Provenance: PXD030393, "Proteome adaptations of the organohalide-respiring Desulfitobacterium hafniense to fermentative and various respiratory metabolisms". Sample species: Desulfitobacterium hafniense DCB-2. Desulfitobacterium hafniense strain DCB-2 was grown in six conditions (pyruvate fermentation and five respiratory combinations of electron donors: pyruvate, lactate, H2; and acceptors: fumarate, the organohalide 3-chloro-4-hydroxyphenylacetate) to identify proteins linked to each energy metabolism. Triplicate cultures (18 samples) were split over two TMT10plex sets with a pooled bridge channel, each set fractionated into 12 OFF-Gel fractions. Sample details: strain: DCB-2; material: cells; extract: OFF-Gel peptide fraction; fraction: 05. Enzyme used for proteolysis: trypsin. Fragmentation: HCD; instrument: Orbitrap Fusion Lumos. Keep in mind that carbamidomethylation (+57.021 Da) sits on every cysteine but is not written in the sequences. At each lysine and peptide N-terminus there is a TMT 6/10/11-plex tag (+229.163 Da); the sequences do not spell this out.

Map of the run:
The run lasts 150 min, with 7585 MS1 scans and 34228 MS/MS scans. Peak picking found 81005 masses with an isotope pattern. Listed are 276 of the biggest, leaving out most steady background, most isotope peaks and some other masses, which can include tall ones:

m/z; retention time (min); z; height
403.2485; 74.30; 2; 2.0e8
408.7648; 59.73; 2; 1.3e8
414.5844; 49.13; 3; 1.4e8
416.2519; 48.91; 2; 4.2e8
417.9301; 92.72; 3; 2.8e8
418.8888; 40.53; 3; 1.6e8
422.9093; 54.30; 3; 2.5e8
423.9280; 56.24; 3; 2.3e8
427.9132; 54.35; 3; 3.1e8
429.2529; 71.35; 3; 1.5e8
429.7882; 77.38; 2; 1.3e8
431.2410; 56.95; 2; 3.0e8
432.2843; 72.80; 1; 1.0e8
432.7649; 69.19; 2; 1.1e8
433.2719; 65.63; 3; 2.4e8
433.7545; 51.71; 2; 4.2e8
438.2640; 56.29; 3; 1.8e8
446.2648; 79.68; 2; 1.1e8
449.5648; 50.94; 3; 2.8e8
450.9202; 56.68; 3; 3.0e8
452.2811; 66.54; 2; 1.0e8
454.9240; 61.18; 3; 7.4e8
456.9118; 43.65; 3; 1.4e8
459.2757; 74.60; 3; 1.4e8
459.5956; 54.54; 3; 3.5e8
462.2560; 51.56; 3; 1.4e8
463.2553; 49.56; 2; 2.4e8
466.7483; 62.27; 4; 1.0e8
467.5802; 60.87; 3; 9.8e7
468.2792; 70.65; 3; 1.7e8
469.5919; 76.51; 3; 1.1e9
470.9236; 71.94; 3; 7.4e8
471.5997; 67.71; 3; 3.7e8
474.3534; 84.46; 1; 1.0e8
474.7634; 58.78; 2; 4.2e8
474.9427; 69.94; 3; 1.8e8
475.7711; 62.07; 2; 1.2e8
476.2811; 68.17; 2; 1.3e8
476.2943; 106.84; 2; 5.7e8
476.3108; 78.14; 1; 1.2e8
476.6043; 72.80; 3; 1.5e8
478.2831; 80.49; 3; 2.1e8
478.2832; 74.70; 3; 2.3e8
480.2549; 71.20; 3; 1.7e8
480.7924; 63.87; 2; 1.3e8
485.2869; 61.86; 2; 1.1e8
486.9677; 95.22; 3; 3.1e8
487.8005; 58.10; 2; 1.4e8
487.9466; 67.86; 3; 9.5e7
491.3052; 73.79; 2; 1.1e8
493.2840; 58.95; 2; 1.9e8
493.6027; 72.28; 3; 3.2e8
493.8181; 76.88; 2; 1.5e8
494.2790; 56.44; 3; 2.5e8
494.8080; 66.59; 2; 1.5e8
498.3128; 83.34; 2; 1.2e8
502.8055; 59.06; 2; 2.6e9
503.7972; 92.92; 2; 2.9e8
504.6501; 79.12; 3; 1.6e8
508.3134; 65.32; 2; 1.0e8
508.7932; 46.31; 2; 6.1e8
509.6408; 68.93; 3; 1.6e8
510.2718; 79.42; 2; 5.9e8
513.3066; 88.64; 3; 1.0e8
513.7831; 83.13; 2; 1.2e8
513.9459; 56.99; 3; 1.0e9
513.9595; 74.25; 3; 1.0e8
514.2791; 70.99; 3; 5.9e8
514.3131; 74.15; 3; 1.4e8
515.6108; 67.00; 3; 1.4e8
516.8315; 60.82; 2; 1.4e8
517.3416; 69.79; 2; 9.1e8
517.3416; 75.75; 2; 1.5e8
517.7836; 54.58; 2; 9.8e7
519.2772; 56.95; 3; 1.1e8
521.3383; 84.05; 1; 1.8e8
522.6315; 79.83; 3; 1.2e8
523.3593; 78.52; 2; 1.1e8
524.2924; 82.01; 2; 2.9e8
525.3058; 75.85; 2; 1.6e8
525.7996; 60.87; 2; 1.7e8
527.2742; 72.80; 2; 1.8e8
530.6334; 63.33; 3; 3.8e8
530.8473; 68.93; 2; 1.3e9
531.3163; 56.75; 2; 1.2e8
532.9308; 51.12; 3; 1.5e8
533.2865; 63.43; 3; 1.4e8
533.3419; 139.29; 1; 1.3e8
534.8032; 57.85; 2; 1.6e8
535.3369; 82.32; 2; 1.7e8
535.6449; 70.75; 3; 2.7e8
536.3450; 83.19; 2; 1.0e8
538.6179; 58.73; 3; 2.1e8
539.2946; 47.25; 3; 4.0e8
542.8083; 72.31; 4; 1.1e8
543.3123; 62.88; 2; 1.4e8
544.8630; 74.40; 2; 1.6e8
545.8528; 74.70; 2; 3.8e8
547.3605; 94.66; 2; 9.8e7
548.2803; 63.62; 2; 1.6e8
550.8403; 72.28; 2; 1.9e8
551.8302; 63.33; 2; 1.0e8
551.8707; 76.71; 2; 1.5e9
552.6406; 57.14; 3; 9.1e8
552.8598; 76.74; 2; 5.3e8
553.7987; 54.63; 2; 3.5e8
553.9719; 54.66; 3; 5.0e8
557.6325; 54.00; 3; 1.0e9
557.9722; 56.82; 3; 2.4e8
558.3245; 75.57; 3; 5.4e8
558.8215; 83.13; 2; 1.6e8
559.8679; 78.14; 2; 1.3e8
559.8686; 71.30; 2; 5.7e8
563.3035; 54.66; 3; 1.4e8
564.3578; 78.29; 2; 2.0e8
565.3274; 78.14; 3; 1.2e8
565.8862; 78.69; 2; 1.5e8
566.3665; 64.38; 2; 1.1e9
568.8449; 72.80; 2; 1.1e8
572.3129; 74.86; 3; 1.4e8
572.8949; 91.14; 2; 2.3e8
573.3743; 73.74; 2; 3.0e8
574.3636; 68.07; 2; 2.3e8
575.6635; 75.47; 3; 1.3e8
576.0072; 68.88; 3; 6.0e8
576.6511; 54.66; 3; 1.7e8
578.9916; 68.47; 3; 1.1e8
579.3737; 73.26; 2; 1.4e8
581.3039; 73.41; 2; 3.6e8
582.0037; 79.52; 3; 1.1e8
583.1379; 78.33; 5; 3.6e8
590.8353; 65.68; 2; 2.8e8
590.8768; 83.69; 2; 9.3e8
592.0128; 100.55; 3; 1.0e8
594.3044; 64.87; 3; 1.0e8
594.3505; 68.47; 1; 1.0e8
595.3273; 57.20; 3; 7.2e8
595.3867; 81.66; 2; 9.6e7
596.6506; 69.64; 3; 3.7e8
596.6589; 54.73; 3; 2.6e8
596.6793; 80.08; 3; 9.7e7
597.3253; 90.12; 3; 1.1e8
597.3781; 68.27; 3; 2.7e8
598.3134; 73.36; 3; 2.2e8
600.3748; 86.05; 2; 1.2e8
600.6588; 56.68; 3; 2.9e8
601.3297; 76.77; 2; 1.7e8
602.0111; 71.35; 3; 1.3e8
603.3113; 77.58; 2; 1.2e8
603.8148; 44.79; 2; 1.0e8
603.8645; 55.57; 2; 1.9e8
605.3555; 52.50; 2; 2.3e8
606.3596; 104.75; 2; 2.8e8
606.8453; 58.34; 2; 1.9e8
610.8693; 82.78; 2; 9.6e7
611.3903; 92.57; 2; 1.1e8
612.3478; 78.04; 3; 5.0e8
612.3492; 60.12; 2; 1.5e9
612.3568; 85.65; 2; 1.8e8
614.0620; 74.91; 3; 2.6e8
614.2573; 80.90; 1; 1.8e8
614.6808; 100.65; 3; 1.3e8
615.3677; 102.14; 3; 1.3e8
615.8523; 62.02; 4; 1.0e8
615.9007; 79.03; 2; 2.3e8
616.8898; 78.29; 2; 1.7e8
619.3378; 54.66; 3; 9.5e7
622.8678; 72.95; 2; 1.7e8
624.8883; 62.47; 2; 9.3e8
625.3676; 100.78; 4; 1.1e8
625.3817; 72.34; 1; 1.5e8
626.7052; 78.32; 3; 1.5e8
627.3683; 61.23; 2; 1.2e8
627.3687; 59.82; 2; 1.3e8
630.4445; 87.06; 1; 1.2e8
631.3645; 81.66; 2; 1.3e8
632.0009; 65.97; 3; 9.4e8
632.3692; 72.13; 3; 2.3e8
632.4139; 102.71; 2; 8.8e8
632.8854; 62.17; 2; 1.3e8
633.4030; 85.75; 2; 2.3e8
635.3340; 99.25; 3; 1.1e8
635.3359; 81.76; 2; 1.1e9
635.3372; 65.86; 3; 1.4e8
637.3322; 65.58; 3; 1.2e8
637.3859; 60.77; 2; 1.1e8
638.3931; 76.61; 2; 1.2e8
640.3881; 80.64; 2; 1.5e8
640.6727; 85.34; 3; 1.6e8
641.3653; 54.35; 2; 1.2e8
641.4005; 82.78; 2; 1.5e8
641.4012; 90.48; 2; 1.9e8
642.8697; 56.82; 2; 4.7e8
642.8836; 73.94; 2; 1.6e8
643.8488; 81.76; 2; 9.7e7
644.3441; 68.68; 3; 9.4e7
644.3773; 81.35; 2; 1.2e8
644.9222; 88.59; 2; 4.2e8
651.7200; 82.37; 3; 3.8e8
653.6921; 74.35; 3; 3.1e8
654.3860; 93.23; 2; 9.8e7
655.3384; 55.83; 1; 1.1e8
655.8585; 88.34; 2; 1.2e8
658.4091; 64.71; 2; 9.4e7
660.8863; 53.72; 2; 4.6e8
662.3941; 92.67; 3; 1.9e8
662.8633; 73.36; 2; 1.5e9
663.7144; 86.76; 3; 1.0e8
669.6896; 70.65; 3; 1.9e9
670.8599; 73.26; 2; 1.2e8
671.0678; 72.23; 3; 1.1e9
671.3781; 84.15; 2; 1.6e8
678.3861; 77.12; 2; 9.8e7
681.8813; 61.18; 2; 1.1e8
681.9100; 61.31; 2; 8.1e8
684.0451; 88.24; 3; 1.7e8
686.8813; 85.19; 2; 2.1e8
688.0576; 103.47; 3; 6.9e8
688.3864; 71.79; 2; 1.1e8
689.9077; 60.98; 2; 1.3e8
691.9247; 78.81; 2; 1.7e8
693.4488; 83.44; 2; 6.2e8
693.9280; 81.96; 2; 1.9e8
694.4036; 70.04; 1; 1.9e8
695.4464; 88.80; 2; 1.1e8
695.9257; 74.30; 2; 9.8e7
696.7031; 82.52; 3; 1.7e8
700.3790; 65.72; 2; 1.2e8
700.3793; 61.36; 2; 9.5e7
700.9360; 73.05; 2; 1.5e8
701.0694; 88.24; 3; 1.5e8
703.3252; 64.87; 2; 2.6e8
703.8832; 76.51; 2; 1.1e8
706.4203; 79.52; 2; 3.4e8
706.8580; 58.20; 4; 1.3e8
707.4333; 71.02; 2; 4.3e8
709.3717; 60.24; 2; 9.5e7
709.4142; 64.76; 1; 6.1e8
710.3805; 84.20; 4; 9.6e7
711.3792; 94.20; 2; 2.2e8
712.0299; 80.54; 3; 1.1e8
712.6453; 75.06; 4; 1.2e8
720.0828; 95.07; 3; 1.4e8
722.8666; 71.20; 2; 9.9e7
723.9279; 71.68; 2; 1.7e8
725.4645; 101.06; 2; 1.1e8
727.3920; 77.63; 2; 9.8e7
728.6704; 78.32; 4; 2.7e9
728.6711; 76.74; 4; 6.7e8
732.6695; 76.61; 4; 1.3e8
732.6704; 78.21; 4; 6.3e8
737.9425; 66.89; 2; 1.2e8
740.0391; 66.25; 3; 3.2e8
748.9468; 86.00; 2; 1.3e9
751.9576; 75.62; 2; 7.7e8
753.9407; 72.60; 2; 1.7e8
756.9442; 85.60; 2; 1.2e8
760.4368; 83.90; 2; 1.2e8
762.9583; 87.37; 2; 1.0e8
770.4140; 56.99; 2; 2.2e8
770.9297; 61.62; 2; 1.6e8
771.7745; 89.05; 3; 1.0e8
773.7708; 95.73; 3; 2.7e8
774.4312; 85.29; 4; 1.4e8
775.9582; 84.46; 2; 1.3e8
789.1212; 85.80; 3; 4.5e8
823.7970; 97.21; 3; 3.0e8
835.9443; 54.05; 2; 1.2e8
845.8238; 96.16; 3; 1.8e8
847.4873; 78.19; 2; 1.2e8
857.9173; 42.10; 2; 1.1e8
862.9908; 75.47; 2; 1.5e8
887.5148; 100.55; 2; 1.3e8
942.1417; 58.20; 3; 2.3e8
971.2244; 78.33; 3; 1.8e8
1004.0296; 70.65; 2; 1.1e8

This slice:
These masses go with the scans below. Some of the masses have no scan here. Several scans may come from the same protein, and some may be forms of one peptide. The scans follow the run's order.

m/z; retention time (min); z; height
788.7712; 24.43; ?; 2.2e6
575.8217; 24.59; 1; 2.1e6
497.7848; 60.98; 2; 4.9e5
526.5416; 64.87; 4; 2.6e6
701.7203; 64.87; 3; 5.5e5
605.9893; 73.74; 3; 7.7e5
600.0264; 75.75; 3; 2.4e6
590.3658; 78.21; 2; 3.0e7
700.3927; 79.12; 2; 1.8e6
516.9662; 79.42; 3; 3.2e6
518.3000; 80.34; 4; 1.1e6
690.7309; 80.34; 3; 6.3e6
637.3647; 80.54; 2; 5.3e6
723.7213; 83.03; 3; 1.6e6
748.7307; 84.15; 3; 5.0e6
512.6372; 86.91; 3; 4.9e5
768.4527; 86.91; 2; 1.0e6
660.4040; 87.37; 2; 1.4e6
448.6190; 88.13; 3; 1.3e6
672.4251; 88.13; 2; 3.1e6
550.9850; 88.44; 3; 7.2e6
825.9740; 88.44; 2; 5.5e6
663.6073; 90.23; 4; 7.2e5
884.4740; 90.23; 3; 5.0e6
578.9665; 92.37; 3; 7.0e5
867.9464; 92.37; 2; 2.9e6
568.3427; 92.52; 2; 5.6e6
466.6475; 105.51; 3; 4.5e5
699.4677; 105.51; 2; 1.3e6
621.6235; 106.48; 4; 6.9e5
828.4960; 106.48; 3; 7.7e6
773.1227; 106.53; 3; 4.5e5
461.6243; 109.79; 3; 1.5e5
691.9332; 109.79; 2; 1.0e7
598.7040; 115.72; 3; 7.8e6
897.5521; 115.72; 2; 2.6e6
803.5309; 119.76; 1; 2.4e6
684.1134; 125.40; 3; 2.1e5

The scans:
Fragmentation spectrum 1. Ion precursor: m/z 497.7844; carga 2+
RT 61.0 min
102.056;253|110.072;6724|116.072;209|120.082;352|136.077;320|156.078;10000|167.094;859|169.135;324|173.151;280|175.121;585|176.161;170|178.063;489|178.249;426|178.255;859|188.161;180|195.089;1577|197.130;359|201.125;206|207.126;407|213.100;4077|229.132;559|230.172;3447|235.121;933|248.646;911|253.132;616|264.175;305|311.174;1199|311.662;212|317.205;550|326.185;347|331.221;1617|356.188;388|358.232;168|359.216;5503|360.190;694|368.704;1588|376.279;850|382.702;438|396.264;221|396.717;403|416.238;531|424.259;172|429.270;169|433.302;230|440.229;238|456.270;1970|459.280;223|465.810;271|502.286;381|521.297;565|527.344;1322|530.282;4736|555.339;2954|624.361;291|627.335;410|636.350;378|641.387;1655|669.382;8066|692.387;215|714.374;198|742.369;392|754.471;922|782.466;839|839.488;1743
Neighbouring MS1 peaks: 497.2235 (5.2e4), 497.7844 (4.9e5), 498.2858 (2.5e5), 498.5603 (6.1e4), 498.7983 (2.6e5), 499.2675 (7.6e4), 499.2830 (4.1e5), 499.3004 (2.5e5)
Interpretation: EPVNIGH
ID confidence: 98%
Runners-up: nothing close
From: Malate dehydrogenase (Dhaf_4412, B8FVL5)
Assigned peaks: 102.056 imm. E; 110.072 imm. H; 156.078 y1; 169.135 PV-CO internal; 195.089 y2-H2O; 197.130 PV internal; 213.100 y2; 230.172 whole tag; 311.174 PVN internal; 326.185 y3; 331.221 a1; 359.216 b1; 424.259 PVNI internal; 440.229 y4; 456.270 b2; 527.344 a3; 555.339 b3; 636.350 y6; 641.387 a4; 669.382 b4; 754.471 a5; 782.466 b5; 839.488 b6

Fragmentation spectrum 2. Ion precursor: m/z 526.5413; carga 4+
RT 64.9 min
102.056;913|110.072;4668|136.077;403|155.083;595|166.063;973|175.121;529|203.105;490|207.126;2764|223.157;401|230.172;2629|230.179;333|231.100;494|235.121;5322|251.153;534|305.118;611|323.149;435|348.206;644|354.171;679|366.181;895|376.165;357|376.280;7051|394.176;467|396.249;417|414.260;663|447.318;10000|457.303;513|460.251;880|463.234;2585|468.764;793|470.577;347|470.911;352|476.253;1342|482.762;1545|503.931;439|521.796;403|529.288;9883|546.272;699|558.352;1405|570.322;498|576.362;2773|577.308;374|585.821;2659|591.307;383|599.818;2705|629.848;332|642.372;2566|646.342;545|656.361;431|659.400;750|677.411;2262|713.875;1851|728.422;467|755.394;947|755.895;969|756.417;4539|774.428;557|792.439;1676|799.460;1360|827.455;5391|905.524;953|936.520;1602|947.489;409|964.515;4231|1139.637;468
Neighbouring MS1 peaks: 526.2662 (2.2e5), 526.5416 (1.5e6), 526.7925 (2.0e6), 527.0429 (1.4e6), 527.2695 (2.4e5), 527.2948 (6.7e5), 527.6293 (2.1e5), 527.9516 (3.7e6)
Interpretation: PSDLNAHPHLDTEAK
ID confidence: 99%
Runners-up: nothing close
From: Glutamine--fructose-6-phosphate aminotransferase [isomerizing] (glmS, B8FX13)
Assigned peaks: 102.056 imm. E; 110.072 imm. H; 203.105 TE-CO internal; 207.126 HP-CO internal; 223.157 HL-CO internal; 230.172 whole tag; 231.100 TE internal; 235.121 HP internal; 251.153 HL internal; 323.149 NAH internal; 348.206 PHL internal; 366.181 HLD internal; 376.280 y1; 396.249 b2-H2O; 414.260 b2; 447.318 y2; 463.234 PHLD internal; 476.253 b11+++; 482.762 b7++; 521.796 y7++; 529.288 b3; 558.352 y3-H2O; 570.322 y8++; 576.362 y3; 591.307 b9-NH3++; 599.818 b9++; 629.848 y9-H2O++; 642.372 b4; 656.361 b10++; 659.400 y4-H2O; 677.411 y4; 713.875 b11++; 728.422 a5; 755.394 b12-H2O++; 755.895 b12-H2O++ isotope; 756.417 b5; 774.428 y5-H2O; 792.439 y5; 799.460 a6; 827.455 b6; 905.524 y6; 936.520 a7; 947.489 b7-NH3; 964.515 b7; 1139.637 y8

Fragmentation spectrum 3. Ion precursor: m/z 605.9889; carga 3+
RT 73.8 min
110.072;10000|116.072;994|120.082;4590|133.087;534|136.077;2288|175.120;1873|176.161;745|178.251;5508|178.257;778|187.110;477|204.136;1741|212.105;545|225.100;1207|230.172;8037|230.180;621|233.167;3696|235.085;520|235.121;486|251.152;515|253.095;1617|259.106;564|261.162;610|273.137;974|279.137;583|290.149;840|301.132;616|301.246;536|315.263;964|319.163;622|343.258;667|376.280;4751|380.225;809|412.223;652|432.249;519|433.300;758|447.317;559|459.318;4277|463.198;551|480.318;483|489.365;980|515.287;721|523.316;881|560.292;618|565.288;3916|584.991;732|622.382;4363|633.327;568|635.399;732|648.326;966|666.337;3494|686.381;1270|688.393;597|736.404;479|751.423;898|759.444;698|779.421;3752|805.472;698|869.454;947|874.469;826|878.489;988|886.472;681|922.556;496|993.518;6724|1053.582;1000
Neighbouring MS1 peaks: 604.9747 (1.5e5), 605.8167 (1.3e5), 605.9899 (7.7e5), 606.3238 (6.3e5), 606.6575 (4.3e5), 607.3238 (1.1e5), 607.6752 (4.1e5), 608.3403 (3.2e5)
Interpretation: YGDTLVDHYM[Oxidation]K
ID confidence: 99%
Runners-up: nothing close
From: Transcriptional regulator, TetR family (Dhaf_3959, B8FSI4)
Assigned peaks: 110.072 imm. H; 136.077 imm. Y; 230.172 whole tag; 376.280 y1; 380.225 y4-CH4SO++; 412.223 y4++; 432.249 b2-H2O; 459.318 y2-CH4SO; 523.316 y2; 565.288 b3; 622.382 y3-CH4SO; 648.326 b4-H2O; 666.337 b4; 686.381 y3; 751.423 a5; 759.444 y4-CH4SO; 779.421 b5; 874.469 y5-CH4SO; 878.489 b6; 993.518 b7

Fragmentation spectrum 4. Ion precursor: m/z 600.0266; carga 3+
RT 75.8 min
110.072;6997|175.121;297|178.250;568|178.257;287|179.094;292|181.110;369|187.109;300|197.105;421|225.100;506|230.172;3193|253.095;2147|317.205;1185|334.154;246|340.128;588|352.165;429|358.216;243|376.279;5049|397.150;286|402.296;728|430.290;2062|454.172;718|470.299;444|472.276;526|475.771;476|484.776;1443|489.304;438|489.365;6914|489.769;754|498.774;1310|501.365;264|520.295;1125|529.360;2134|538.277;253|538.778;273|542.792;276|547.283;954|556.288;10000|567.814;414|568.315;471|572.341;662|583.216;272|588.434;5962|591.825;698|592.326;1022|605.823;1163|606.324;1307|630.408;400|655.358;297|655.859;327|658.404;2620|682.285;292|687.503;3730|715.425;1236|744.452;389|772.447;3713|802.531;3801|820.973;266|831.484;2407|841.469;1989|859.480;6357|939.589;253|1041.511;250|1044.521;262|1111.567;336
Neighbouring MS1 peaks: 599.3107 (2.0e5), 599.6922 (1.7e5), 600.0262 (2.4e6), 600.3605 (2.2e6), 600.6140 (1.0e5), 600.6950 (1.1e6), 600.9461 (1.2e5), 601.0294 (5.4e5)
Interpretation: SIVEGGSHDVVLK
ID confidence: 99%
Runners-up: nothing close
From: IMP dehydrogenase (Dhaf_3214, B8G1I1)
Assigned peaks: 110.072 imm. H; 197.105 SH-CO internal; 225.100 SH internal; 230.172 whole tag; 253.095 HD internal; 317.205 b1; 340.128 SHD internal; 352.165 HDV internal; 376.279 y1; 397.150 GSHD internal; 402.296 a2; 430.290 b2; 470.299 y6++; 489.365 y2; 489.769 b8-H2O++; 498.774 b8++; 501.365 a3; 529.360 b3; 547.283 b9-H2O++; 556.288 b9++; 588.434 y3; 605.823 b10++; 606.324 b10++ isotope; 630.408 a4; 655.358 b11++; 655.859 b11++ isotope; 658.404 b4; 687.503 y4; 715.425 b5; 744.452 a6; 772.447 b6; 802.531 y5; 831.484 a7; 841.469 b7-H2O; 859.480 b7; 939.589 y6; 1111.567 b9

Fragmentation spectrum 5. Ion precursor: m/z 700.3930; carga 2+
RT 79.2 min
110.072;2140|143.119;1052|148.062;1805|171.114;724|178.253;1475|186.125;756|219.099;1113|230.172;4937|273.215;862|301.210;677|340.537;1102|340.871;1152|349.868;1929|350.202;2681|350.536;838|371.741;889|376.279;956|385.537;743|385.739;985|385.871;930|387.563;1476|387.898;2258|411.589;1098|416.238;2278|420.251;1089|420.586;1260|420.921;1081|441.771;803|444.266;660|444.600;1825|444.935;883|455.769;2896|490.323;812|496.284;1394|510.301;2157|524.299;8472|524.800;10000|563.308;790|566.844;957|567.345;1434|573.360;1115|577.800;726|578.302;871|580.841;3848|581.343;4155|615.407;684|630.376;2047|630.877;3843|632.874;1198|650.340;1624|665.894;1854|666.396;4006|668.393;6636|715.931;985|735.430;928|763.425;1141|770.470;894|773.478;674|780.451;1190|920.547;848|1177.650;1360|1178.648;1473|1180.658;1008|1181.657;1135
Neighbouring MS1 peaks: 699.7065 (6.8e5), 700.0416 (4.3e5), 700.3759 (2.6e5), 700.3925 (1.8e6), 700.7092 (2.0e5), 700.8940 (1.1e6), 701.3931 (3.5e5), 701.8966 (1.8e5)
Interpretation: ADFSLM[Oxidation]NK
ID confidence: 90%
Runners-up: nothing close
From: Proteinase inhibitor I4 serpin (Dhaf_0296, B8G0U4)
Assigned peaks: 230.172 whole tag; 273.215 a1; 301.210 b1; 376.279 y1; 416.238 b2; 490.323 y2; 563.308 b3; 573.360 y3-CH4SO; 650.340 b4; 668.393 parent-CH4SO++; 735.430 a5; 763.425 b5; 773.478 y5-CH4SO; 920.547 y6-CH4SO

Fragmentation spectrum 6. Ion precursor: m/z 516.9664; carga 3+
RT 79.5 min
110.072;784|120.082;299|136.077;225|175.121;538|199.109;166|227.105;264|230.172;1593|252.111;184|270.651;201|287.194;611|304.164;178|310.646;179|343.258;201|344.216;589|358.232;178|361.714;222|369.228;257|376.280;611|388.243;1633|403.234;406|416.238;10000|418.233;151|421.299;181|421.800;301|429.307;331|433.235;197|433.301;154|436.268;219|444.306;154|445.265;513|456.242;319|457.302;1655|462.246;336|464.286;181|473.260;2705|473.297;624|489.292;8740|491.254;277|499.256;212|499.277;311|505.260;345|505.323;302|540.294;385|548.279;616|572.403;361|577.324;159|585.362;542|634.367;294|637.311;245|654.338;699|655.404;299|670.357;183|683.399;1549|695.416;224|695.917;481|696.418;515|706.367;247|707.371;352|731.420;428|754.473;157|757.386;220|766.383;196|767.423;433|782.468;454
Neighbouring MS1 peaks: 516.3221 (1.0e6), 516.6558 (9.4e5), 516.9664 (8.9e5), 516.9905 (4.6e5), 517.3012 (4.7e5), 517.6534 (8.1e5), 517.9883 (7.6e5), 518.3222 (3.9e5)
Interpretation: NLPEVLNHVQ[Deamidated]R
ID confidence: 99%
Runners-up: nothing close
From: Precorrin-2 C20-methyltransferase (Dhaf_1297, B8G235)
Assigned peaks: 110.072 imm. H; 175.121 y1; 230.172 whole tag; 270.651 y4++; 304.164 y2; 344.216 b1; 403.234 y3; 429.307 a2; 457.302 b2; 540.294 y4; 637.311 y5-NH3; 654.338 y5; 655.404 a4; 683.399 b4; 754.473 a5; 767.423 y6; 782.468 b5

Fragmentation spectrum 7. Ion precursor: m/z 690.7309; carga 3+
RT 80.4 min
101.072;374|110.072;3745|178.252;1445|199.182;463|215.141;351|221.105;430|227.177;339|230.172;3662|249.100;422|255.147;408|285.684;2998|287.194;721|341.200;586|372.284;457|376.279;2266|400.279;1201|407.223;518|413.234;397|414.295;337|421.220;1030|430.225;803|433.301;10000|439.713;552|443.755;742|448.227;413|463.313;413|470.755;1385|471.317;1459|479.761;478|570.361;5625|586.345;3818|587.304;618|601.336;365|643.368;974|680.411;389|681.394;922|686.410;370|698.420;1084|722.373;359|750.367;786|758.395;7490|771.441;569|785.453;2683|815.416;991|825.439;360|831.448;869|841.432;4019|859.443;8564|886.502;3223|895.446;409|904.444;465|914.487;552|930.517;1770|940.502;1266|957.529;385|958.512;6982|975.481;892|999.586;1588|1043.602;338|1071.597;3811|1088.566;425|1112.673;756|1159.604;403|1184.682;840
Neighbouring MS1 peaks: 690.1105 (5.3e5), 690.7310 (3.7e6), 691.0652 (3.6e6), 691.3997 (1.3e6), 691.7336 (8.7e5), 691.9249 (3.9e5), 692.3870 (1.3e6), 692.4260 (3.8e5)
Interpretation: GLADGDTVLLTSQHGK
ID confidence: 99%
Runners-up: nothing close
From: Molybdopterin oxidoreductase (Dhaf_1950, B8FR75)
Assigned peaks: 101.072 imm. Q; 110.072 imm. H; 199.182 LL-CO internal; 215.141 LT internal; 227.177 LL internal; 230.172 whole tag; 285.684 y3++; 287.194 b1; 341.200 y4-NH3++; 372.284 a2; 376.279 y1; 400.279 b2; 433.301 y2; 443.755 y6++; 471.317 b3; 570.361 y3; 586.345 b4; 643.368 b5; 680.411 y4-H2O; 681.394 y4-NH3; 698.420 y4; 758.395 b6; 785.453 y5; 831.448 a7; 841.432 b7-H2O; 859.443 b7; 886.502 y6; 930.517 a8; 940.502 b8-H2O; 958.512 b8; 999.586 y7; 1043.602 a9; 1071.597 b9; 1112.673 y8; 1184.682 b10

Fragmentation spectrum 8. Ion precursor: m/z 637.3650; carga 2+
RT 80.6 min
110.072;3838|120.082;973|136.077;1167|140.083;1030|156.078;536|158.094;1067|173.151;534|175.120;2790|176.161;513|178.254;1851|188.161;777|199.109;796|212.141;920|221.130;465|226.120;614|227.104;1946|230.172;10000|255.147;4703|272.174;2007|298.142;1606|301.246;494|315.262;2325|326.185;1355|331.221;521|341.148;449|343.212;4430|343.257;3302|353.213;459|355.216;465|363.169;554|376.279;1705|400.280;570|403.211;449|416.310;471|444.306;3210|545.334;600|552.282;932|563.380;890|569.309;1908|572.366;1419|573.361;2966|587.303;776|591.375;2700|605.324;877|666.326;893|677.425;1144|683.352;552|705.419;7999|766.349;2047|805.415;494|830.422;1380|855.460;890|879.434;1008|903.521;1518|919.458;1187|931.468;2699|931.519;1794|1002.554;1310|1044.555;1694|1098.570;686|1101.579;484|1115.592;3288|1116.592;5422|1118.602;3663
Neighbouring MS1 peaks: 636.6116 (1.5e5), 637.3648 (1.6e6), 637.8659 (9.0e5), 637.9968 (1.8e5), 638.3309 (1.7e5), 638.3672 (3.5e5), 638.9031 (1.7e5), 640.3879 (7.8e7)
Interpretation: LTFNPEAPR
ID confidence: 99%
Runners-up: nothing close
From: ResB family protein (Dhaf_3358, B8G2M6)
Assigned peaks: 120.082 imm. F; 158.094 y1-NH3; 175.120 y1; 199.109 PE-CO internal; 227.104 PE internal; 230.172 whole tag; 255.147 y2-NH3; 272.174 y2; 298.142 PEA internal; 315.262 a1; 326.185 y3-NH3; 341.148 NPE internal; 343.212 y3; 343.257 b1; 363.169 TFN internal; 416.310 a2; 444.306 b2; 552.282 y5-NH3; 563.380 a3; 569.309 y5; 573.361 b3-H2O; 591.375 b3; 666.326 y6-NH3; 677.425 a4; 683.352 y6; 705.419 b4; 830.422 y7; 903.521 a6; 931.468 y8; 931.519 b6; 1002.554 b7

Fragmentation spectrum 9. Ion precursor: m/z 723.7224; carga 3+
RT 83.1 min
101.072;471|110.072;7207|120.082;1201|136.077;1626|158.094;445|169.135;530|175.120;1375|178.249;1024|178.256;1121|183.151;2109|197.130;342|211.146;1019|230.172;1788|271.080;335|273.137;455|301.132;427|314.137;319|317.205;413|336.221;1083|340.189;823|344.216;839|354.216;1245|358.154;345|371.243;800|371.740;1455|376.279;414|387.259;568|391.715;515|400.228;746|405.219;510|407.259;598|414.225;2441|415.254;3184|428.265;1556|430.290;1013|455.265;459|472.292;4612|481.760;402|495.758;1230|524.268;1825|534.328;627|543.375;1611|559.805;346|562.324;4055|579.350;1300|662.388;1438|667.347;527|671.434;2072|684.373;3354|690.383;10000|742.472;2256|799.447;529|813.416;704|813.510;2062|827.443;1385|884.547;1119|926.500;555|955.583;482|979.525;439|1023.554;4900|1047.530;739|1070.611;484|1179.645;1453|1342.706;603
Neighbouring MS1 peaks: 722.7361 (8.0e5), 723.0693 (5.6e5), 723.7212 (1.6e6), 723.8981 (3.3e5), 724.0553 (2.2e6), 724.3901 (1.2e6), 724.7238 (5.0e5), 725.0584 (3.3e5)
Interpretation: NAFQHYGVPIEPDTPVR
ID confidence: 99%
Runners-up: nothing close
From: UvrABC system protein A (Dhaf_2265, B8FST5)
Assigned peaks: 101.072 imm. Q; 110.072 imm. H; 120.082 imm. F; 136.077 imm. Y; 158.094 y1-NH3; 169.135 VP-CO internal; 175.120 y1; 183.151 PI-CO internal; 197.130 VP internal; 211.146 PI internal; 230.172 whole tag; 273.137 HY-CO internal; 301.132 HY internal; 314.137 PDT internal; 340.189 PIE internal; 344.216 b1; 354.216 y3-NH3; 358.154 HYG internal; 371.243 y3; 387.259 a2; 405.219 b5-H2O++; 414.225 b5++; 415.254 b2; 455.265 y4-NH3; 472.292 y4; 495.758 b6++; 524.268 b7++; 534.328 a3; 562.324 b3; 662.388 a4; 667.347 y6-NH3; 684.373 y6; 690.383 b4; 799.447 a5; 813.416 y7; 827.443 b5; 926.500 y8; 1023.554 y9; 1047.530 b7; 1179.645 y11; 1342.706 y12

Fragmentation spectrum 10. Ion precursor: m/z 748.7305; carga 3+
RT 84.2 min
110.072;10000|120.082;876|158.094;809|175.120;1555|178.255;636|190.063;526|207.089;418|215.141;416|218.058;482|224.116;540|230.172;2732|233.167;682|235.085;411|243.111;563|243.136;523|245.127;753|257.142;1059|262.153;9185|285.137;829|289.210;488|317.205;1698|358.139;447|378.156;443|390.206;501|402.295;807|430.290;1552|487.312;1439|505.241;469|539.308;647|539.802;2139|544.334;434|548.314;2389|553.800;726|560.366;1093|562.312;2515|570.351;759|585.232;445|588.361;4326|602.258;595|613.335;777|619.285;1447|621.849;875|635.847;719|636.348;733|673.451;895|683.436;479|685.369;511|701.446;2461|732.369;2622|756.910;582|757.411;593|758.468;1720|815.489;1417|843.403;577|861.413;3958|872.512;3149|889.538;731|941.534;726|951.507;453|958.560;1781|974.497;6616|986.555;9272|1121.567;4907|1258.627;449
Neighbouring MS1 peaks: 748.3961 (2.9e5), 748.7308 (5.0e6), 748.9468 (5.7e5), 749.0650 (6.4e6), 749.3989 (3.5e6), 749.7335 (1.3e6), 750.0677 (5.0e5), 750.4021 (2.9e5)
Interpretation: SIGTLGGGNHFIEINQDSR
ID confidence: 99%
Runners-up: nothing close
From: 3'-phosphate/5'-hydroxy nucleic acid ligase (Dhaf_2546, B8FV64)
Assigned peaks: 110.072 imm. H; 120.082 imm. F; 158.094 y1-NH3; 175.120 y1; 215.141 TL internal; 230.172 whole tag; 243.111 NQ internal; 243.136 IE internal; 245.127 y2-NH3; 257.142 HF-CO internal; 262.153 y2; 285.137 HF internal; 289.210 a1; 317.205 b1; 358.139 NQD internal; 390.206 FIE internal; 402.295 a2; 430.290 b2; 487.312 b3; 505.241 y4; 553.800 b10-NH3++; 560.366 a4; 562.312 b10++; 570.351 b4-H2O; 588.361 b4; 602.258 y5-NH3; 619.285 y5; 635.847 b11++; 636.348 b11++ isotope; 673.451 a5; 683.436 b5-H2O; 701.446 b5; 732.369 y6; 756.910 b13++; 757.411 b13++ isotope; 758.468 b6; 815.489 b7; 843.403 y7-H2O; 861.413 y7; 872.512 b8; 958.560 a9; 974.497 y8; 986.555 b9; 1121.567 y9; 1258.627 y10

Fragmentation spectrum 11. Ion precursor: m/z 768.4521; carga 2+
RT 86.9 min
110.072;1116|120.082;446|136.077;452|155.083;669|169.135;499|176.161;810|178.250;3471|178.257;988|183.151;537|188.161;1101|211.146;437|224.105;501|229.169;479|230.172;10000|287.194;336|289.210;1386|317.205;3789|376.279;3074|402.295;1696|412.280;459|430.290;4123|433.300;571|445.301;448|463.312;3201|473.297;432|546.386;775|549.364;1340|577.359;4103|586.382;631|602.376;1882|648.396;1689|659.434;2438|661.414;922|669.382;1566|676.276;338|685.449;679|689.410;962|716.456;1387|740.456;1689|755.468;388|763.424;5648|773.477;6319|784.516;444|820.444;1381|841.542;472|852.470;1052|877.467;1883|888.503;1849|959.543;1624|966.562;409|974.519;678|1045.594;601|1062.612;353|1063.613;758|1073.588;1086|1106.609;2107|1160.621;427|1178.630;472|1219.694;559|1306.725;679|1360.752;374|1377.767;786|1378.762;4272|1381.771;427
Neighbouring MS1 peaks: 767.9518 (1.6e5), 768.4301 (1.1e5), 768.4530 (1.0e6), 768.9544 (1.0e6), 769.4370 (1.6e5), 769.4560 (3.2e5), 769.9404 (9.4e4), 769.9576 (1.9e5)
Interpretation: SLFADGGPVSK
ID confidence: 99%
Runners-up: nothing close
From: Molybdopterin oxidoreductase (Dhaf_1950, B8FR75)
Assigned peaks: 120.082 imm. F; 155.083 GP internal; 230.172 whole tag; 289.210 a1; 317.205 b1; 376.279 y1; 402.295 a2; 412.280 b2-H2O; 430.290 b2; 445.301 y2-H2O; 463.312 y2; 549.364 a3; 577.359 b3; 648.396 b4; 659.434 y4; 716.456 y5; 755.468 y6-H2O; 763.424 b5; 773.477 y6; 820.444 b6; 877.467 b7; 888.503 y7; 959.543 y8; 974.519 b8; 1045.594 a9; 1073.588 b9; 1106.609 y9; 1160.621 b10; 1219.694 y10

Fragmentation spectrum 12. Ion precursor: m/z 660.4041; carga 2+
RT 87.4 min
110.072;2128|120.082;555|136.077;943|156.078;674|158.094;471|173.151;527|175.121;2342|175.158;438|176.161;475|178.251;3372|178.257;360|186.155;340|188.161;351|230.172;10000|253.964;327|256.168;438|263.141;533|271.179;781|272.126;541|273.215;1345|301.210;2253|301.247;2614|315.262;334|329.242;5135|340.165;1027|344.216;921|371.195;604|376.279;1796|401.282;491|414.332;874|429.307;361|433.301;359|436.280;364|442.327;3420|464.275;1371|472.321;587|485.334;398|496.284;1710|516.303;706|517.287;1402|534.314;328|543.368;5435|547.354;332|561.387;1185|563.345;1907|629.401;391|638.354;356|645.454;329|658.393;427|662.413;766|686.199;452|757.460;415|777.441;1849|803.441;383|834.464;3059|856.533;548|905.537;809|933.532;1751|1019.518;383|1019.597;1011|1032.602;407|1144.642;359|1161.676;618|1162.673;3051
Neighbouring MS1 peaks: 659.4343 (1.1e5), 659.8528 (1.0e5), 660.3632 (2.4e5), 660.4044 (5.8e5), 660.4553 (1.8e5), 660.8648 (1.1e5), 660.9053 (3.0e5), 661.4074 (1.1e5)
Interpretation: AYVVDGVVIR
ID confidence: 90%
Runners-up: AYVVDGVVLR, probability 5%
Mass alone cannot separate the I and L versions.
From: Molybdopterin oxidoreductase (Dhaf_1950, B8FR75)
Assigned peaks (best match): 136.077 imm. Y; 158.094 y1-NH3; 175.121 y1; 230.172 whole tag; 256.168 GVV internal; 271.179 y2-NH3; 272.126 VDG internal; 273.215 a1; 301.210 b1; 371.195 VVDG internal; 436.280 a2; 464.275 b2; 543.368 y5; 563.345 b3; 658.393 y6; 662.413 b4; 757.460 y7; 777.441 b5; 834.464 b6; 856.533 y8; 905.537 a7; 933.532 b7; 1019.597 y9; 1032.602 b8

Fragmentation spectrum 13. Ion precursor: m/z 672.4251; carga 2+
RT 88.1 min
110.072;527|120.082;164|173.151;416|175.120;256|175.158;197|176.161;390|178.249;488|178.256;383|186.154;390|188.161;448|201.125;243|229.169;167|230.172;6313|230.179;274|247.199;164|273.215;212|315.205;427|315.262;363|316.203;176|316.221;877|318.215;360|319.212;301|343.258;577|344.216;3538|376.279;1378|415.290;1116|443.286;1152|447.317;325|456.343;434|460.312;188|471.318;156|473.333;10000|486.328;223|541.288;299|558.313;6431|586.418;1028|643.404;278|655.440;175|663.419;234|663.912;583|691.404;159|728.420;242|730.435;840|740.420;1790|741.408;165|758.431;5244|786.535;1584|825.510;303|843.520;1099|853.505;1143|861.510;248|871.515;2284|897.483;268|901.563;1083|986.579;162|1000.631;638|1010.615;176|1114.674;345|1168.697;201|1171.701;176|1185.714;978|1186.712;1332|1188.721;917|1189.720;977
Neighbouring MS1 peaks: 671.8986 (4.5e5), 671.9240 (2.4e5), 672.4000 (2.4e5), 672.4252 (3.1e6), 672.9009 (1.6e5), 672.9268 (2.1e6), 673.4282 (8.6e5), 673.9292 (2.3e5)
Interpretation: NVDLSLPK
ID confidence: 99%
Runners-up: nothing close
From: Proteinase inhibitor I4 serpin (Dhaf_0296, B8G0U4)
Assigned peaks: 201.125 LS internal; 230.172 whole tag; 316.221 a1; 344.216 b1; 376.279 y1; 415.290 a2; 443.286 b2; 473.333 y2; 541.288 b3-NH3; 558.313 b3; 586.418 y3; 655.440 y4-H2O; 663.419 parent-H2O++; 663.912 parent-NH3++; 730.435 a5; 740.420 b5-H2O; 741.408 b5-NH3; 758.431 b5; 786.535 y5; 843.520 a6; 853.505 b6-H2O; 871.515 b6; 901.563 y6; 1000.631 y7

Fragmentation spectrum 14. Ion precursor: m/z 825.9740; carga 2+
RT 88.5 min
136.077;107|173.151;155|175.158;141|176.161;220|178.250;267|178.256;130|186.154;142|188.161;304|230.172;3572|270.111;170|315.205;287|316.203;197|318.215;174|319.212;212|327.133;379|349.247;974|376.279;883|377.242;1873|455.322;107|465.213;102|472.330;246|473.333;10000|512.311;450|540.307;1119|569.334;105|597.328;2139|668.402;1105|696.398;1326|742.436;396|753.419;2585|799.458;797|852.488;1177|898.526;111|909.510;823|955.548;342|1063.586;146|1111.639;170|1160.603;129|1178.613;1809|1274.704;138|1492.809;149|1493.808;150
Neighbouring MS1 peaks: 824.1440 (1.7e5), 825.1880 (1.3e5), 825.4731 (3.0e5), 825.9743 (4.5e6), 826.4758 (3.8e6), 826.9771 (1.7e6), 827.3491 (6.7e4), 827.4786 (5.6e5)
Interpretation: FYGVGVGPGDPK
ID confidence: 99%
Runners-up: nothing close
From: Precorrin-2 C20-methyltransferase (Dhaf_1297, B8G235)
Assigned peaks: 136.077 imm. Y; 230.172 whole tag; 270.111 PGD internal; 327.133 GPGD internal; 349.247 a1; 376.279 y1; 377.242 b1; 455.322 y2-H2O; 473.333 y2; 512.311 a2; 540.307 b2; 569.334 a3; 597.328 b3; 668.402 a4; 696.398 b4; 742.436 y5; 753.419 b5; 799.458 y6; 852.488 b6; 898.526 y7; 909.510 b7; 955.548 y8; 1063.586 b9; 1111.639 y10; 1160.603 b10-H2O; 1178.613 b10; 1274.704 y11

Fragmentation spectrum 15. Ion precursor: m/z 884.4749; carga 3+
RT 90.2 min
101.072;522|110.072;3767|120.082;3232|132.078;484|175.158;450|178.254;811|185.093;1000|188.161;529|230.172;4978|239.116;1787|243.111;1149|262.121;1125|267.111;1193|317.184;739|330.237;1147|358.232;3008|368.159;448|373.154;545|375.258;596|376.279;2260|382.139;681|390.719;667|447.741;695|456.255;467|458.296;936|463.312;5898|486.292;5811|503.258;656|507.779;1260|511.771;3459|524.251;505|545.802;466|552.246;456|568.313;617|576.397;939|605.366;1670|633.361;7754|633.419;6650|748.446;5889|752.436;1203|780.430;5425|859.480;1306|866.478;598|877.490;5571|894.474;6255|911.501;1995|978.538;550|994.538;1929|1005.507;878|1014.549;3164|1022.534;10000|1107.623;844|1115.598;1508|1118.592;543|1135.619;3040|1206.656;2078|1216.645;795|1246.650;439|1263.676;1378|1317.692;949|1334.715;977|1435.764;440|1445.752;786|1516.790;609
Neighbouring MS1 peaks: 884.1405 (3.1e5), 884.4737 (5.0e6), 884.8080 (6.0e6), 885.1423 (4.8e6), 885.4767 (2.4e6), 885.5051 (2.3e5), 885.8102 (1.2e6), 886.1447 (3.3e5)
Interpretation: QQFFNQIAGATTTHEDGISK
ID confidence: 99%
Runners-up: nothing close
From: Molybdopterin oxidoreductase (Dhaf_1950, B8FR75)
Assigned peaks: 101.072 imm. Q; 110.072 imm. H; 120.082 imm. F; 230.172 whole tag; 239.116 TH internal; 243.111 NQ internal; 262.121 FN internal; 267.111 HE internal; 330.237 a1; 358.232 b1; 368.159 THE internal; 376.279 y1; 382.139 HED internal; 458.296 a2; 463.312 y2; 486.292 b2; 507.779 y7++; 576.397 y3; 605.366 a3; 633.361 b3; 633.419 y4; 748.446 y5; 752.436 a4; 780.430 b4; 859.480 y6-H2O; 866.478 a5; 877.490 y6; 894.474 b5; 994.538 a6; 1005.507 b6-NH3; 1014.549 y7; 1022.534 b6; 1107.623 a7; 1115.598 y8; 1118.592 b7-NH3; 1135.619 b7; 1206.656 b8; 1216.645 y9; 1246.650 b9-NH3; 1263.676 b9; 1317.692 y10; 1334.715 b10; 1435.764 b11; 1445.752 y12; 1516.790 y13

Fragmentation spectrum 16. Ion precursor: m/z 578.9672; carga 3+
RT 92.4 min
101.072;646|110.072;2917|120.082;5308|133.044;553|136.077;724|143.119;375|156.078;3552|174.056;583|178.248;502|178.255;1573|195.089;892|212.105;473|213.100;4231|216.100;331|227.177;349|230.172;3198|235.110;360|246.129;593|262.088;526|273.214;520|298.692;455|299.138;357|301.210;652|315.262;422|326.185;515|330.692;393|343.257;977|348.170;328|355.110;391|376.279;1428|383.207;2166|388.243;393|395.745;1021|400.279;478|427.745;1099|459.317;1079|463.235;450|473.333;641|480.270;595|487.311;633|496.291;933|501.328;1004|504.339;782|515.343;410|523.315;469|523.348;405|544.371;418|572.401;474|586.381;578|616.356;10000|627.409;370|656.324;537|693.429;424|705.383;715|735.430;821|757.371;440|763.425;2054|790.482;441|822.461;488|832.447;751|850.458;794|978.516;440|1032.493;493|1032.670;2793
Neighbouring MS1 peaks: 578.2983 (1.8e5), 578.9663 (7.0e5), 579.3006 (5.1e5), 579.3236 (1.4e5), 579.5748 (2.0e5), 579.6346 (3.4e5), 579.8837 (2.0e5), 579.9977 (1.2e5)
Interpretation: LGTDFSQTCIGIGH
ID confidence: 99%
Runners-up: nothing close
From: Glutamine--fructose-6-phosphate aminotransferase [isomerizing] (glmS, B8FX13)
Assigned peaks: 101.072 imm. Q; 110.072 imm. H; 120.082 imm. F; 133.044 imm. C(cam); 156.078 y1; 195.089 y2-H2O; 213.100 y2; 216.100 SQ internal; 230.172 whole tag; 235.110 FS internal; 262.088 TC internal; 315.262 a1; 326.185 y3; 343.257 b1; 383.207 y4; 400.279 b2; 473.333 a3; 496.291 y5; 501.328 b3; 616.356 b4; 656.324 y6; 735.430 a5; 757.371 y7; 763.425 b5; 822.461 a6; 832.447 b6-H2O; 850.458 b6; 978.516 b7

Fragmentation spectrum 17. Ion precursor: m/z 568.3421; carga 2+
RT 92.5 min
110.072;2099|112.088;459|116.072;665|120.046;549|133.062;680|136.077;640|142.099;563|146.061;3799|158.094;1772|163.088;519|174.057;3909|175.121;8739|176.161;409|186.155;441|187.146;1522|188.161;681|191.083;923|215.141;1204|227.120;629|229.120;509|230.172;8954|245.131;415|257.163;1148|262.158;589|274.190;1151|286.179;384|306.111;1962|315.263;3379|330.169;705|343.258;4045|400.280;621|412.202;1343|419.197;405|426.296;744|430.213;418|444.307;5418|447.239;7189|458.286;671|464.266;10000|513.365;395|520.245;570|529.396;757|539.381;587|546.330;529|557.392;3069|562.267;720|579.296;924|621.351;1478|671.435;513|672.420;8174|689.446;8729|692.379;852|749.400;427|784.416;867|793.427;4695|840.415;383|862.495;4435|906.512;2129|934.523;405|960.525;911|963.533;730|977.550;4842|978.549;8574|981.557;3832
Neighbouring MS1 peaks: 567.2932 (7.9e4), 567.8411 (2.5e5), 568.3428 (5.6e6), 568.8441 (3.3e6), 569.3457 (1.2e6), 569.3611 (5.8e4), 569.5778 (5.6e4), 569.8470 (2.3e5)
Interpretation: ITIDW[Trp->Kynurenin]VR
ID confidence: 90%
Runners-up: nothing close
From: IMP dehydrogenase (Dhaf_3214, B8G1I1)
Assigned peaks: 112.088 imm. R-NH3; 158.094 y1-NH3; 175.121 y1; 187.146 TI-CO internal; 215.141 TI internal; 229.120 ID internal; 230.172 whole tag; 257.163 y2-NH3; 274.190 y2; 306.111 DW[Trp->Kynurenin] internal; 315.263 a1; 330.169 TID internal; 343.258 b1; 419.197 IDW[Trp->Kynurenin] internal; 426.296 b2-H2O; 444.307 b2; 447.239 y3-NH3; 464.266 y3; 520.245 TIDW[Trp->Kynurenin] internal; 529.396 a3; 539.381 b3-H2O; 557.392 b3; 562.267 y4-NH3; 579.296 y4; 672.420 b4; 692.379 y5; 793.427 y6; 862.495 b5

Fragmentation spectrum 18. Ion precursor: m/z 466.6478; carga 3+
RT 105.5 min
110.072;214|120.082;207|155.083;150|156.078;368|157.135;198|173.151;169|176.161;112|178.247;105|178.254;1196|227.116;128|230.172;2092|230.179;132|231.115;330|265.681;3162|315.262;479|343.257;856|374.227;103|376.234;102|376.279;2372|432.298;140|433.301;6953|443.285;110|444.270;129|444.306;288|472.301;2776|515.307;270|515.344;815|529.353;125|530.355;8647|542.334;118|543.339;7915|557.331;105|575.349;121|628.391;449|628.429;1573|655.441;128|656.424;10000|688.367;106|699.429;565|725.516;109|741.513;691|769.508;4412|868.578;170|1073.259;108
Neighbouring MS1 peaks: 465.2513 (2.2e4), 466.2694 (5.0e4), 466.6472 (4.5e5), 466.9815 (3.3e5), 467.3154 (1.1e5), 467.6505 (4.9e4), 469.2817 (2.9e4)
Interpretation: LEALLVPGK
ID confidence: 99%
Runners-up: nothing close
From: ATP-dependent protease ATPase subunit HslU (hslU, B8FRG8)
Assigned peaks: 155.083 PG internal; 230.172 whole tag; 265.681 y3++; 315.262 a1; 343.257 b1; 376.279 y1; 433.301 y2; 444.306 a2; 472.301 b2; 515.344 a3; 530.355 y3; 543.339 b3; 628.429 a4; 656.424 b4; 741.513 a5; 769.508 b5; 868.578 b6

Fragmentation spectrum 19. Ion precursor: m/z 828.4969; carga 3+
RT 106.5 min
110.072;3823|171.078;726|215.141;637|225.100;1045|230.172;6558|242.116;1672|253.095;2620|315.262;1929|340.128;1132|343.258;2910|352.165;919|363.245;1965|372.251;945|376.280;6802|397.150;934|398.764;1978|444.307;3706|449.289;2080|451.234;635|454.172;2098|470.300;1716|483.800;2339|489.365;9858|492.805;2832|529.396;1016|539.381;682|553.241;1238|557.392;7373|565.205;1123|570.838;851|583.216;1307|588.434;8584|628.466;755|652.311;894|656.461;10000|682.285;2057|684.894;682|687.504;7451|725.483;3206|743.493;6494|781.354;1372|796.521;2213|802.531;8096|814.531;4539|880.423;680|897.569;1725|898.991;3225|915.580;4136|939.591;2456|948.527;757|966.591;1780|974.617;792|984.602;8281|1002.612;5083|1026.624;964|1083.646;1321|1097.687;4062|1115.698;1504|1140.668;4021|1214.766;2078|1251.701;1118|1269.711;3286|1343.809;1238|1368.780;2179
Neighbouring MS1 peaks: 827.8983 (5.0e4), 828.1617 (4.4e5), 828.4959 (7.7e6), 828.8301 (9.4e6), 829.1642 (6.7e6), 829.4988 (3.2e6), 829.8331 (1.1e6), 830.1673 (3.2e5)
Relative to scan 4, this peptide measures about 685.41 Da heavier. Recurring here: scan 4's y1, y2, y3, y4, y5, y6 and y6++. Moved by the same mass, divided by the ion's charge: that scan's b1 to 1002.612 (b8 here), b2 to 1115.698 (b9 here), b3 to 1214.766 (b10 here), b4 to 1343.809 (b11 here), b9++ to 898.991 (b16++ here).
Interpretation: ITLVSATSIVEGGSHDVVLK
ID confidence: 99%
Runners-up: nothing close
From: IMP dehydrogenase (Dhaf_3214, B8G1I1)
Assigned peaks: 110.072 imm. H; 215.141 TL internal; 225.100 SH internal; 230.172 whole tag; 253.095 HD internal; 315.262 a1; 340.128 SHD internal; 343.258 b1; 352.165 HDV internal; 376.280 y1; 397.150 GSHD internal; 444.307 b2; 451.234 HDVV internal; 470.300 y6++; 489.365 y2; 529.396 a3; 539.381 b3-H2O; 557.392 b3; 570.838 y9++; 588.434 y3; 628.466 a4; 656.461 b4; 684.894 y11++; 687.504 y4; 725.483 b5-H2O; 743.493 b5; 796.521 b6-H2O; 802.531 y5; 814.531 b6; 897.569 b7-H2O; 898.991 b16++; 915.580 b7; 939.591 y6; 948.527 b17++; 974.617 a8; 984.602 b8-H2O; 1002.612 b8; 1026.624 y7; 1083.646 y8; 1097.687 b9-H2O; 1115.698 b9; 1140.668 y9; 1214.766 b10; 1251.701 y10-H2O; 1269.711 y10; 1343.809 b11; 1368.780 y11

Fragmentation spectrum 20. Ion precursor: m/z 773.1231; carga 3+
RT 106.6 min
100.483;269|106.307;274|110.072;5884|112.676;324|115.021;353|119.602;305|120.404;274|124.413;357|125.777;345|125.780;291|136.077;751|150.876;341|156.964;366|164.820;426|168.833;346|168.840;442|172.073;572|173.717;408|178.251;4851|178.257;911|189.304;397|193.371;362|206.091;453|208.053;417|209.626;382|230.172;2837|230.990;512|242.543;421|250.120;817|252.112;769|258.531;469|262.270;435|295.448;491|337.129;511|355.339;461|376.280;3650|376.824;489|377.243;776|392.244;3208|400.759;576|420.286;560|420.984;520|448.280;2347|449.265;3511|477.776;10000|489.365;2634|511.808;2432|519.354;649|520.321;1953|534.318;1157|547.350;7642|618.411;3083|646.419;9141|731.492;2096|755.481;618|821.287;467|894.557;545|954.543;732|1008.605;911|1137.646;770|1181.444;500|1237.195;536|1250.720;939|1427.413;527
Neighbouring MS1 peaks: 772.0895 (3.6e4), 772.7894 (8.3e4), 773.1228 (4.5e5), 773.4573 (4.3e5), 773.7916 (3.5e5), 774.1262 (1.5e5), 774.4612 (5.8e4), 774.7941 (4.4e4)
Interpretation: FAVVHNGIIENYIELK
ID confidence: 99%
Runners-up: nothing close
From: Glutamine--fructose-6-phosphate aminotransferase [isomerizing] (glmS, B8FX13)
Assigned peaks: 110.072 imm. H; 136.077 imm. Y; 172.073 NG internal; 230.172 whole tag; 252.112 HN internal; 376.280 y1; 377.243 b1; 392.244 b5++; 420.286 a2; 448.280 b2; 449.265 b6++; 477.776 b7++; 489.365 y2; 519.354 a3; 534.318 b8++; 547.350 b3; 618.411 y3; 646.419 b4; 731.492 y4; 894.557 y5; 954.543 b7; 1008.605 y6; 1137.646 y7; 1250.720 y8

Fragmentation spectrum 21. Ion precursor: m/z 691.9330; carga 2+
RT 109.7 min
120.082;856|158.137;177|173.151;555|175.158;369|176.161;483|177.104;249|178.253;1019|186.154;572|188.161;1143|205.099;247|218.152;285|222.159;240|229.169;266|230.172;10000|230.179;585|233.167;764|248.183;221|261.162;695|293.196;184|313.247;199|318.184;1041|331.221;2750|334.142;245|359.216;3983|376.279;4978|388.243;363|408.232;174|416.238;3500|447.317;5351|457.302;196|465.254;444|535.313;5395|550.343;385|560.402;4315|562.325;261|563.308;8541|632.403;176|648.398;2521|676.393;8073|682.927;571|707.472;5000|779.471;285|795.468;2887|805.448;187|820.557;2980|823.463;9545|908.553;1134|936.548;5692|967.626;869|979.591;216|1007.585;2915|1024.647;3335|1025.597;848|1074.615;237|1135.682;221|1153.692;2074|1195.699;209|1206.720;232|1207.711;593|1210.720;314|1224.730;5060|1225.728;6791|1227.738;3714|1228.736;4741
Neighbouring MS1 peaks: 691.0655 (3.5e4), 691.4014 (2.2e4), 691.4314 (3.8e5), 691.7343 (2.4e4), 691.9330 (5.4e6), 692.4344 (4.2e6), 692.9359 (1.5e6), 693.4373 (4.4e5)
Interpretation: EGFLFLAK
ID confidence: 99%
Runners-up: nothing close
From: IMP dehydrogenase (Dhaf_3214, B8G1I1)
Assigned peaks: 120.082 imm. F; 177.104 GF-CO internal; 205.099 GF internal; 230.172 whole tag; 233.167 FL-CO internal; 261.162 FL internal; 318.184 GFL internal; 331.221 a1; 359.216 b1; 376.279 y1; 388.243 a2; 408.232 FLF internal; 416.238 b2; 447.317 y2; 465.254 GFLF internal; 535.313 a3; 560.402 y3; 563.308 b3; 648.398 a4; 676.393 b4; 682.927 parent-H2O++; 707.472 y4; 795.468 a5; 805.448 b5-H2O; 820.557 y5; 823.463 b5; 908.553 a6; 936.548 b6; 967.626 y6; 979.591 a7; 1007.585 b7; 1024.647 y7

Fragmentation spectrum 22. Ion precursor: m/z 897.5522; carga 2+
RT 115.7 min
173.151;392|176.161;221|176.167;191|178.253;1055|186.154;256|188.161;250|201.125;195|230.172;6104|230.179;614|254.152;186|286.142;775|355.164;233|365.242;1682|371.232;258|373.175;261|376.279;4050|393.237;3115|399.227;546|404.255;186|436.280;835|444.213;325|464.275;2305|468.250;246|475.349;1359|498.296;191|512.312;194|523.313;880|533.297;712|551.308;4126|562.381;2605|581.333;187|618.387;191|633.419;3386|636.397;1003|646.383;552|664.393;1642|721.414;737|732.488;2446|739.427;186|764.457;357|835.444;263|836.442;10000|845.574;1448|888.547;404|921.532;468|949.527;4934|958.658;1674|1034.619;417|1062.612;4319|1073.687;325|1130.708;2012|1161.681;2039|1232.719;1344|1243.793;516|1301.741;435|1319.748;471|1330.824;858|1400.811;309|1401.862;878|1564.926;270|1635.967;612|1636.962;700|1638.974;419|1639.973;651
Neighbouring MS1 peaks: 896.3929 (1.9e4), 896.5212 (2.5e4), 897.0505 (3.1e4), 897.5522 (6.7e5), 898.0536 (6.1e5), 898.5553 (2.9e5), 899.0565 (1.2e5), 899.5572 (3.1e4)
Interpretation: YASIGDIIVASVK
ID confidence: 99%
Runners-up: nothing close
From: Large ribosomal subunit protein uL14 (rplN, B8G1X6)
Assigned peaks: 201.125 SI internal; 230.172 whole tag; 286.142 IGD internal; 365.242 a1; 371.232 IVAS internal; 373.175 SIGD internal; 376.279 y1; 393.237 b1; 399.227 IGDI internal; 436.280 a2; 464.275 b2; 475.349 y2; 523.313 a3; 533.297 b3-H2O; 551.308 b3; 562.381 y3; 633.419 y4; 636.397 a4; 646.383 b4-H2O; 664.393 b4; 721.414 b5; 732.488 y5; 836.442 b6; 845.574 y6; 888.547 parent-H2O++; 921.532 a7; 949.527 b7; 958.658 y7; 1034.619 a8; 1062.612 b8; 1073.687 y8; 1130.708 y9; 1161.681 b9; 1232.719 b10; 1243.793 y10; 1301.741 b11-H2O; 1319.748 b11; 1330.824 y11; 1400.811 b12-H2O; 1401.862 y12

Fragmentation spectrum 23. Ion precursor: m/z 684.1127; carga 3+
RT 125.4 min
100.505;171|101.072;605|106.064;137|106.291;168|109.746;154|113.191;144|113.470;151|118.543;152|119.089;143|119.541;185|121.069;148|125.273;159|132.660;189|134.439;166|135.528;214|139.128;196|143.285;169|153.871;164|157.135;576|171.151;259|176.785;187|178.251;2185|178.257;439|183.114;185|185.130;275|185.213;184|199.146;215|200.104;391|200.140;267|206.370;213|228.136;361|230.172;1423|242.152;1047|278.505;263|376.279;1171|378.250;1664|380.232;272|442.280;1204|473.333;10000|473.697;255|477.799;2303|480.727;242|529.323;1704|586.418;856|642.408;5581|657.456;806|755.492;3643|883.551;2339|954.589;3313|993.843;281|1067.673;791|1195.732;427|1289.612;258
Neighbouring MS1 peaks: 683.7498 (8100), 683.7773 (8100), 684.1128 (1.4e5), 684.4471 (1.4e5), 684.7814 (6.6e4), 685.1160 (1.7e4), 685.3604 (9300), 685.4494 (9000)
Interpretation: AVEILQAIQVVAIPK
ID confidence: 99%
Runners-up: nothing close
From: Precorrin-2 C20-methyltransferase (Dhaf_1297, B8G235)
Assigned peaks: 101.072 imm. Q; 157.135 AI-CO internal; 171.151 VV-CO internal; 185.130 AI internal; 199.146 VV internal; 200.104 QA internal; 200.140 QV-CO internal; 228.136 QV internal; 230.172 whole tag; 242.152 LQ internal; 376.279 y1; 473.333 y2; 529.323 b3; 586.418 y3; 642.408 b4; 657.456 y4; 755.492 b5; 883.551 b6; 954.589 b7; 1067.673 b8; 1195.732 b9

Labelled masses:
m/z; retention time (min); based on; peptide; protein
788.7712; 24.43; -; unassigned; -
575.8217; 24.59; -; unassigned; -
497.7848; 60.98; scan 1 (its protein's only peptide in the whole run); EPVNIGH; Malate dehydrogenase (B8FVL5) (rests on one peptide)
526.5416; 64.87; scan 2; PSDLNAHPHLDTEAK; glmS
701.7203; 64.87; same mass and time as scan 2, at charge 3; PSDLNAHPHLDTEAK; glmS
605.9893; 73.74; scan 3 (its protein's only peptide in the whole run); YGDTLVDHYM[Oxidation]K; Transcriptional regulator, TetR family (B8FSI4) (rests on one peptide)
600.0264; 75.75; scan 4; SIVEGGSHDVVLK; IMP dehydrogenase (B8G1I1)
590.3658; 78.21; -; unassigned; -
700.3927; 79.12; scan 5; ADFSLM[Oxidation]NK; Proteinase inhibitor I4 serpin (B8G0U4)
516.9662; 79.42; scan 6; NLPEVLNHVQ[Deamidated]R; Precorrin-2 C20-methyltransferase (B8G235)
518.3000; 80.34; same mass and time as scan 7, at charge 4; GLADGDTVLLTSQHGK; Molybdopterin oxidoreductase (B8FR75)
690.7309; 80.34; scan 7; GLADGDTVLLTSQHGK; Molybdopterin oxidoreductase (B8FR75)
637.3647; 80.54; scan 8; LTFNPEAPR; ResB family protein (B8G2M6)
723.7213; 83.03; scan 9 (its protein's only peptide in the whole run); NAFQHYGVPIEPDTPVR; UvrABC system protein A (B8FST5) (rests on one peptide)
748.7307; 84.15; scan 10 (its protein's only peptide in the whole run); SIGTLGGGNHFIEINQDSR; 3'-phosphate/5'-hydroxy nucleic acid ligase (B8FV64) (rests on one peptide)
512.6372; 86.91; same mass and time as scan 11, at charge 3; SLFADGGPVSK; Molybdopterin oxidoreductase (B8FR75)
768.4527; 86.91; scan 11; SLFADGGPVSK; Molybdopterin oxidoreductase (B8FR75)
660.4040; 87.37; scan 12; AYVVDGVVIR; Molybdopterin oxidoreductase (B8FR75)
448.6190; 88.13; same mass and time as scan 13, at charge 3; NVDLSLPK; Proteinase inhibitor I4 serpin (B8G0U4)
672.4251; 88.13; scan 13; NVDLSLPK; Proteinase inhibitor I4 serpin (B8G0U4)
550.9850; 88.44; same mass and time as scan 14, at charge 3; FYGVGVGPGDPK; Precorrin-2 C20-methyltransferase (B8G235)
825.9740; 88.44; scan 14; FYGVGVGPGDPK; Precorrin-2 C20-methyltransferase (B8G235)
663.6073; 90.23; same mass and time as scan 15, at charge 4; QQFFNQIAGATTTHEDGISK; Molybdopterin oxidoreductase (B8FR75)
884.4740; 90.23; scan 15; QQFFNQIAGATTTHEDGISK; Molybdopterin oxidoreductase (B8FR75)
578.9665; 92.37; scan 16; LGTDFSQTCIGIGH; glmS
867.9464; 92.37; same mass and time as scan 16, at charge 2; LGTDFSQTCIGIGH; glmS
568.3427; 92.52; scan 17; ITIDW[Trp->Kynurenin]VR; IMP dehydrogenase (B8G1I1)
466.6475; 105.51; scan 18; LEALLVPGK; hslU
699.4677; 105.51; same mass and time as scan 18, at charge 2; LEALLVPGK; hslU
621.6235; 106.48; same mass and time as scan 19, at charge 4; ITLVSATSIVEGGSHDVVLK; IMP dehydrogenase (B8G1I1)
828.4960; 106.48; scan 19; ITLVSATSIVEGGSHDVVLK; IMP dehydrogenase (B8G1I1)
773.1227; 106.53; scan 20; FAVVHNGIIENYIELK; glmS
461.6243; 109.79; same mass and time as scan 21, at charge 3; EGFLFLAK; IMP dehydrogenase (B8G1I1)
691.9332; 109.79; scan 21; EGFLFLAK; IMP dehydrogenase (B8G1I1)
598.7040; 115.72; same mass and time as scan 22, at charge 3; YASIGDIIVASVK; rplN
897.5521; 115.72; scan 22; YASIGDIIVASVK; rplN
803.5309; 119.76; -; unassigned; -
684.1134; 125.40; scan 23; AVEILQAIQVVAIPK; Precorrin-2 C20-methyltransferase (B8G235)

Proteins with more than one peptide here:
- Scans 2, 16 and 20: 3 peptides of Glutamine--fructose-6-phosphate aminotransferase [isomerizing] (glmS, B8FX13). These scans cover residues 58-71 and 80-110 of its 607 residues.
- Scans 4, 17, 19 and 21: 4 peptides of IMP dehydrogenase (Dhaf_3214, B8G1I1). These scans cover residues 272-278, 296-303 and 475-494 of its 503 residues.
- Scans 5 and 13: 2 peptides of Proteinase inhibitor I4 serpin (Dhaf_0296, B8G0U4). These scans cover residues 306-313 and 340-347 of its 423 residues.
- Scans 6, 14 and 23: 3 peptides of Precorrin-2 C20-methyltransferase (Dhaf_1297, B8G235). These scans cover residues 22-33, 39-53 and 194-204 of its 247 residues.
- Scans 7, 11, 12 and 15: 4 peptides of Molybdopterin oxidoreductase (Dhaf_1950, B8FR75). These scans cover residues 69-78, 164-174, 583-602 and 762-777 of its 858 residues.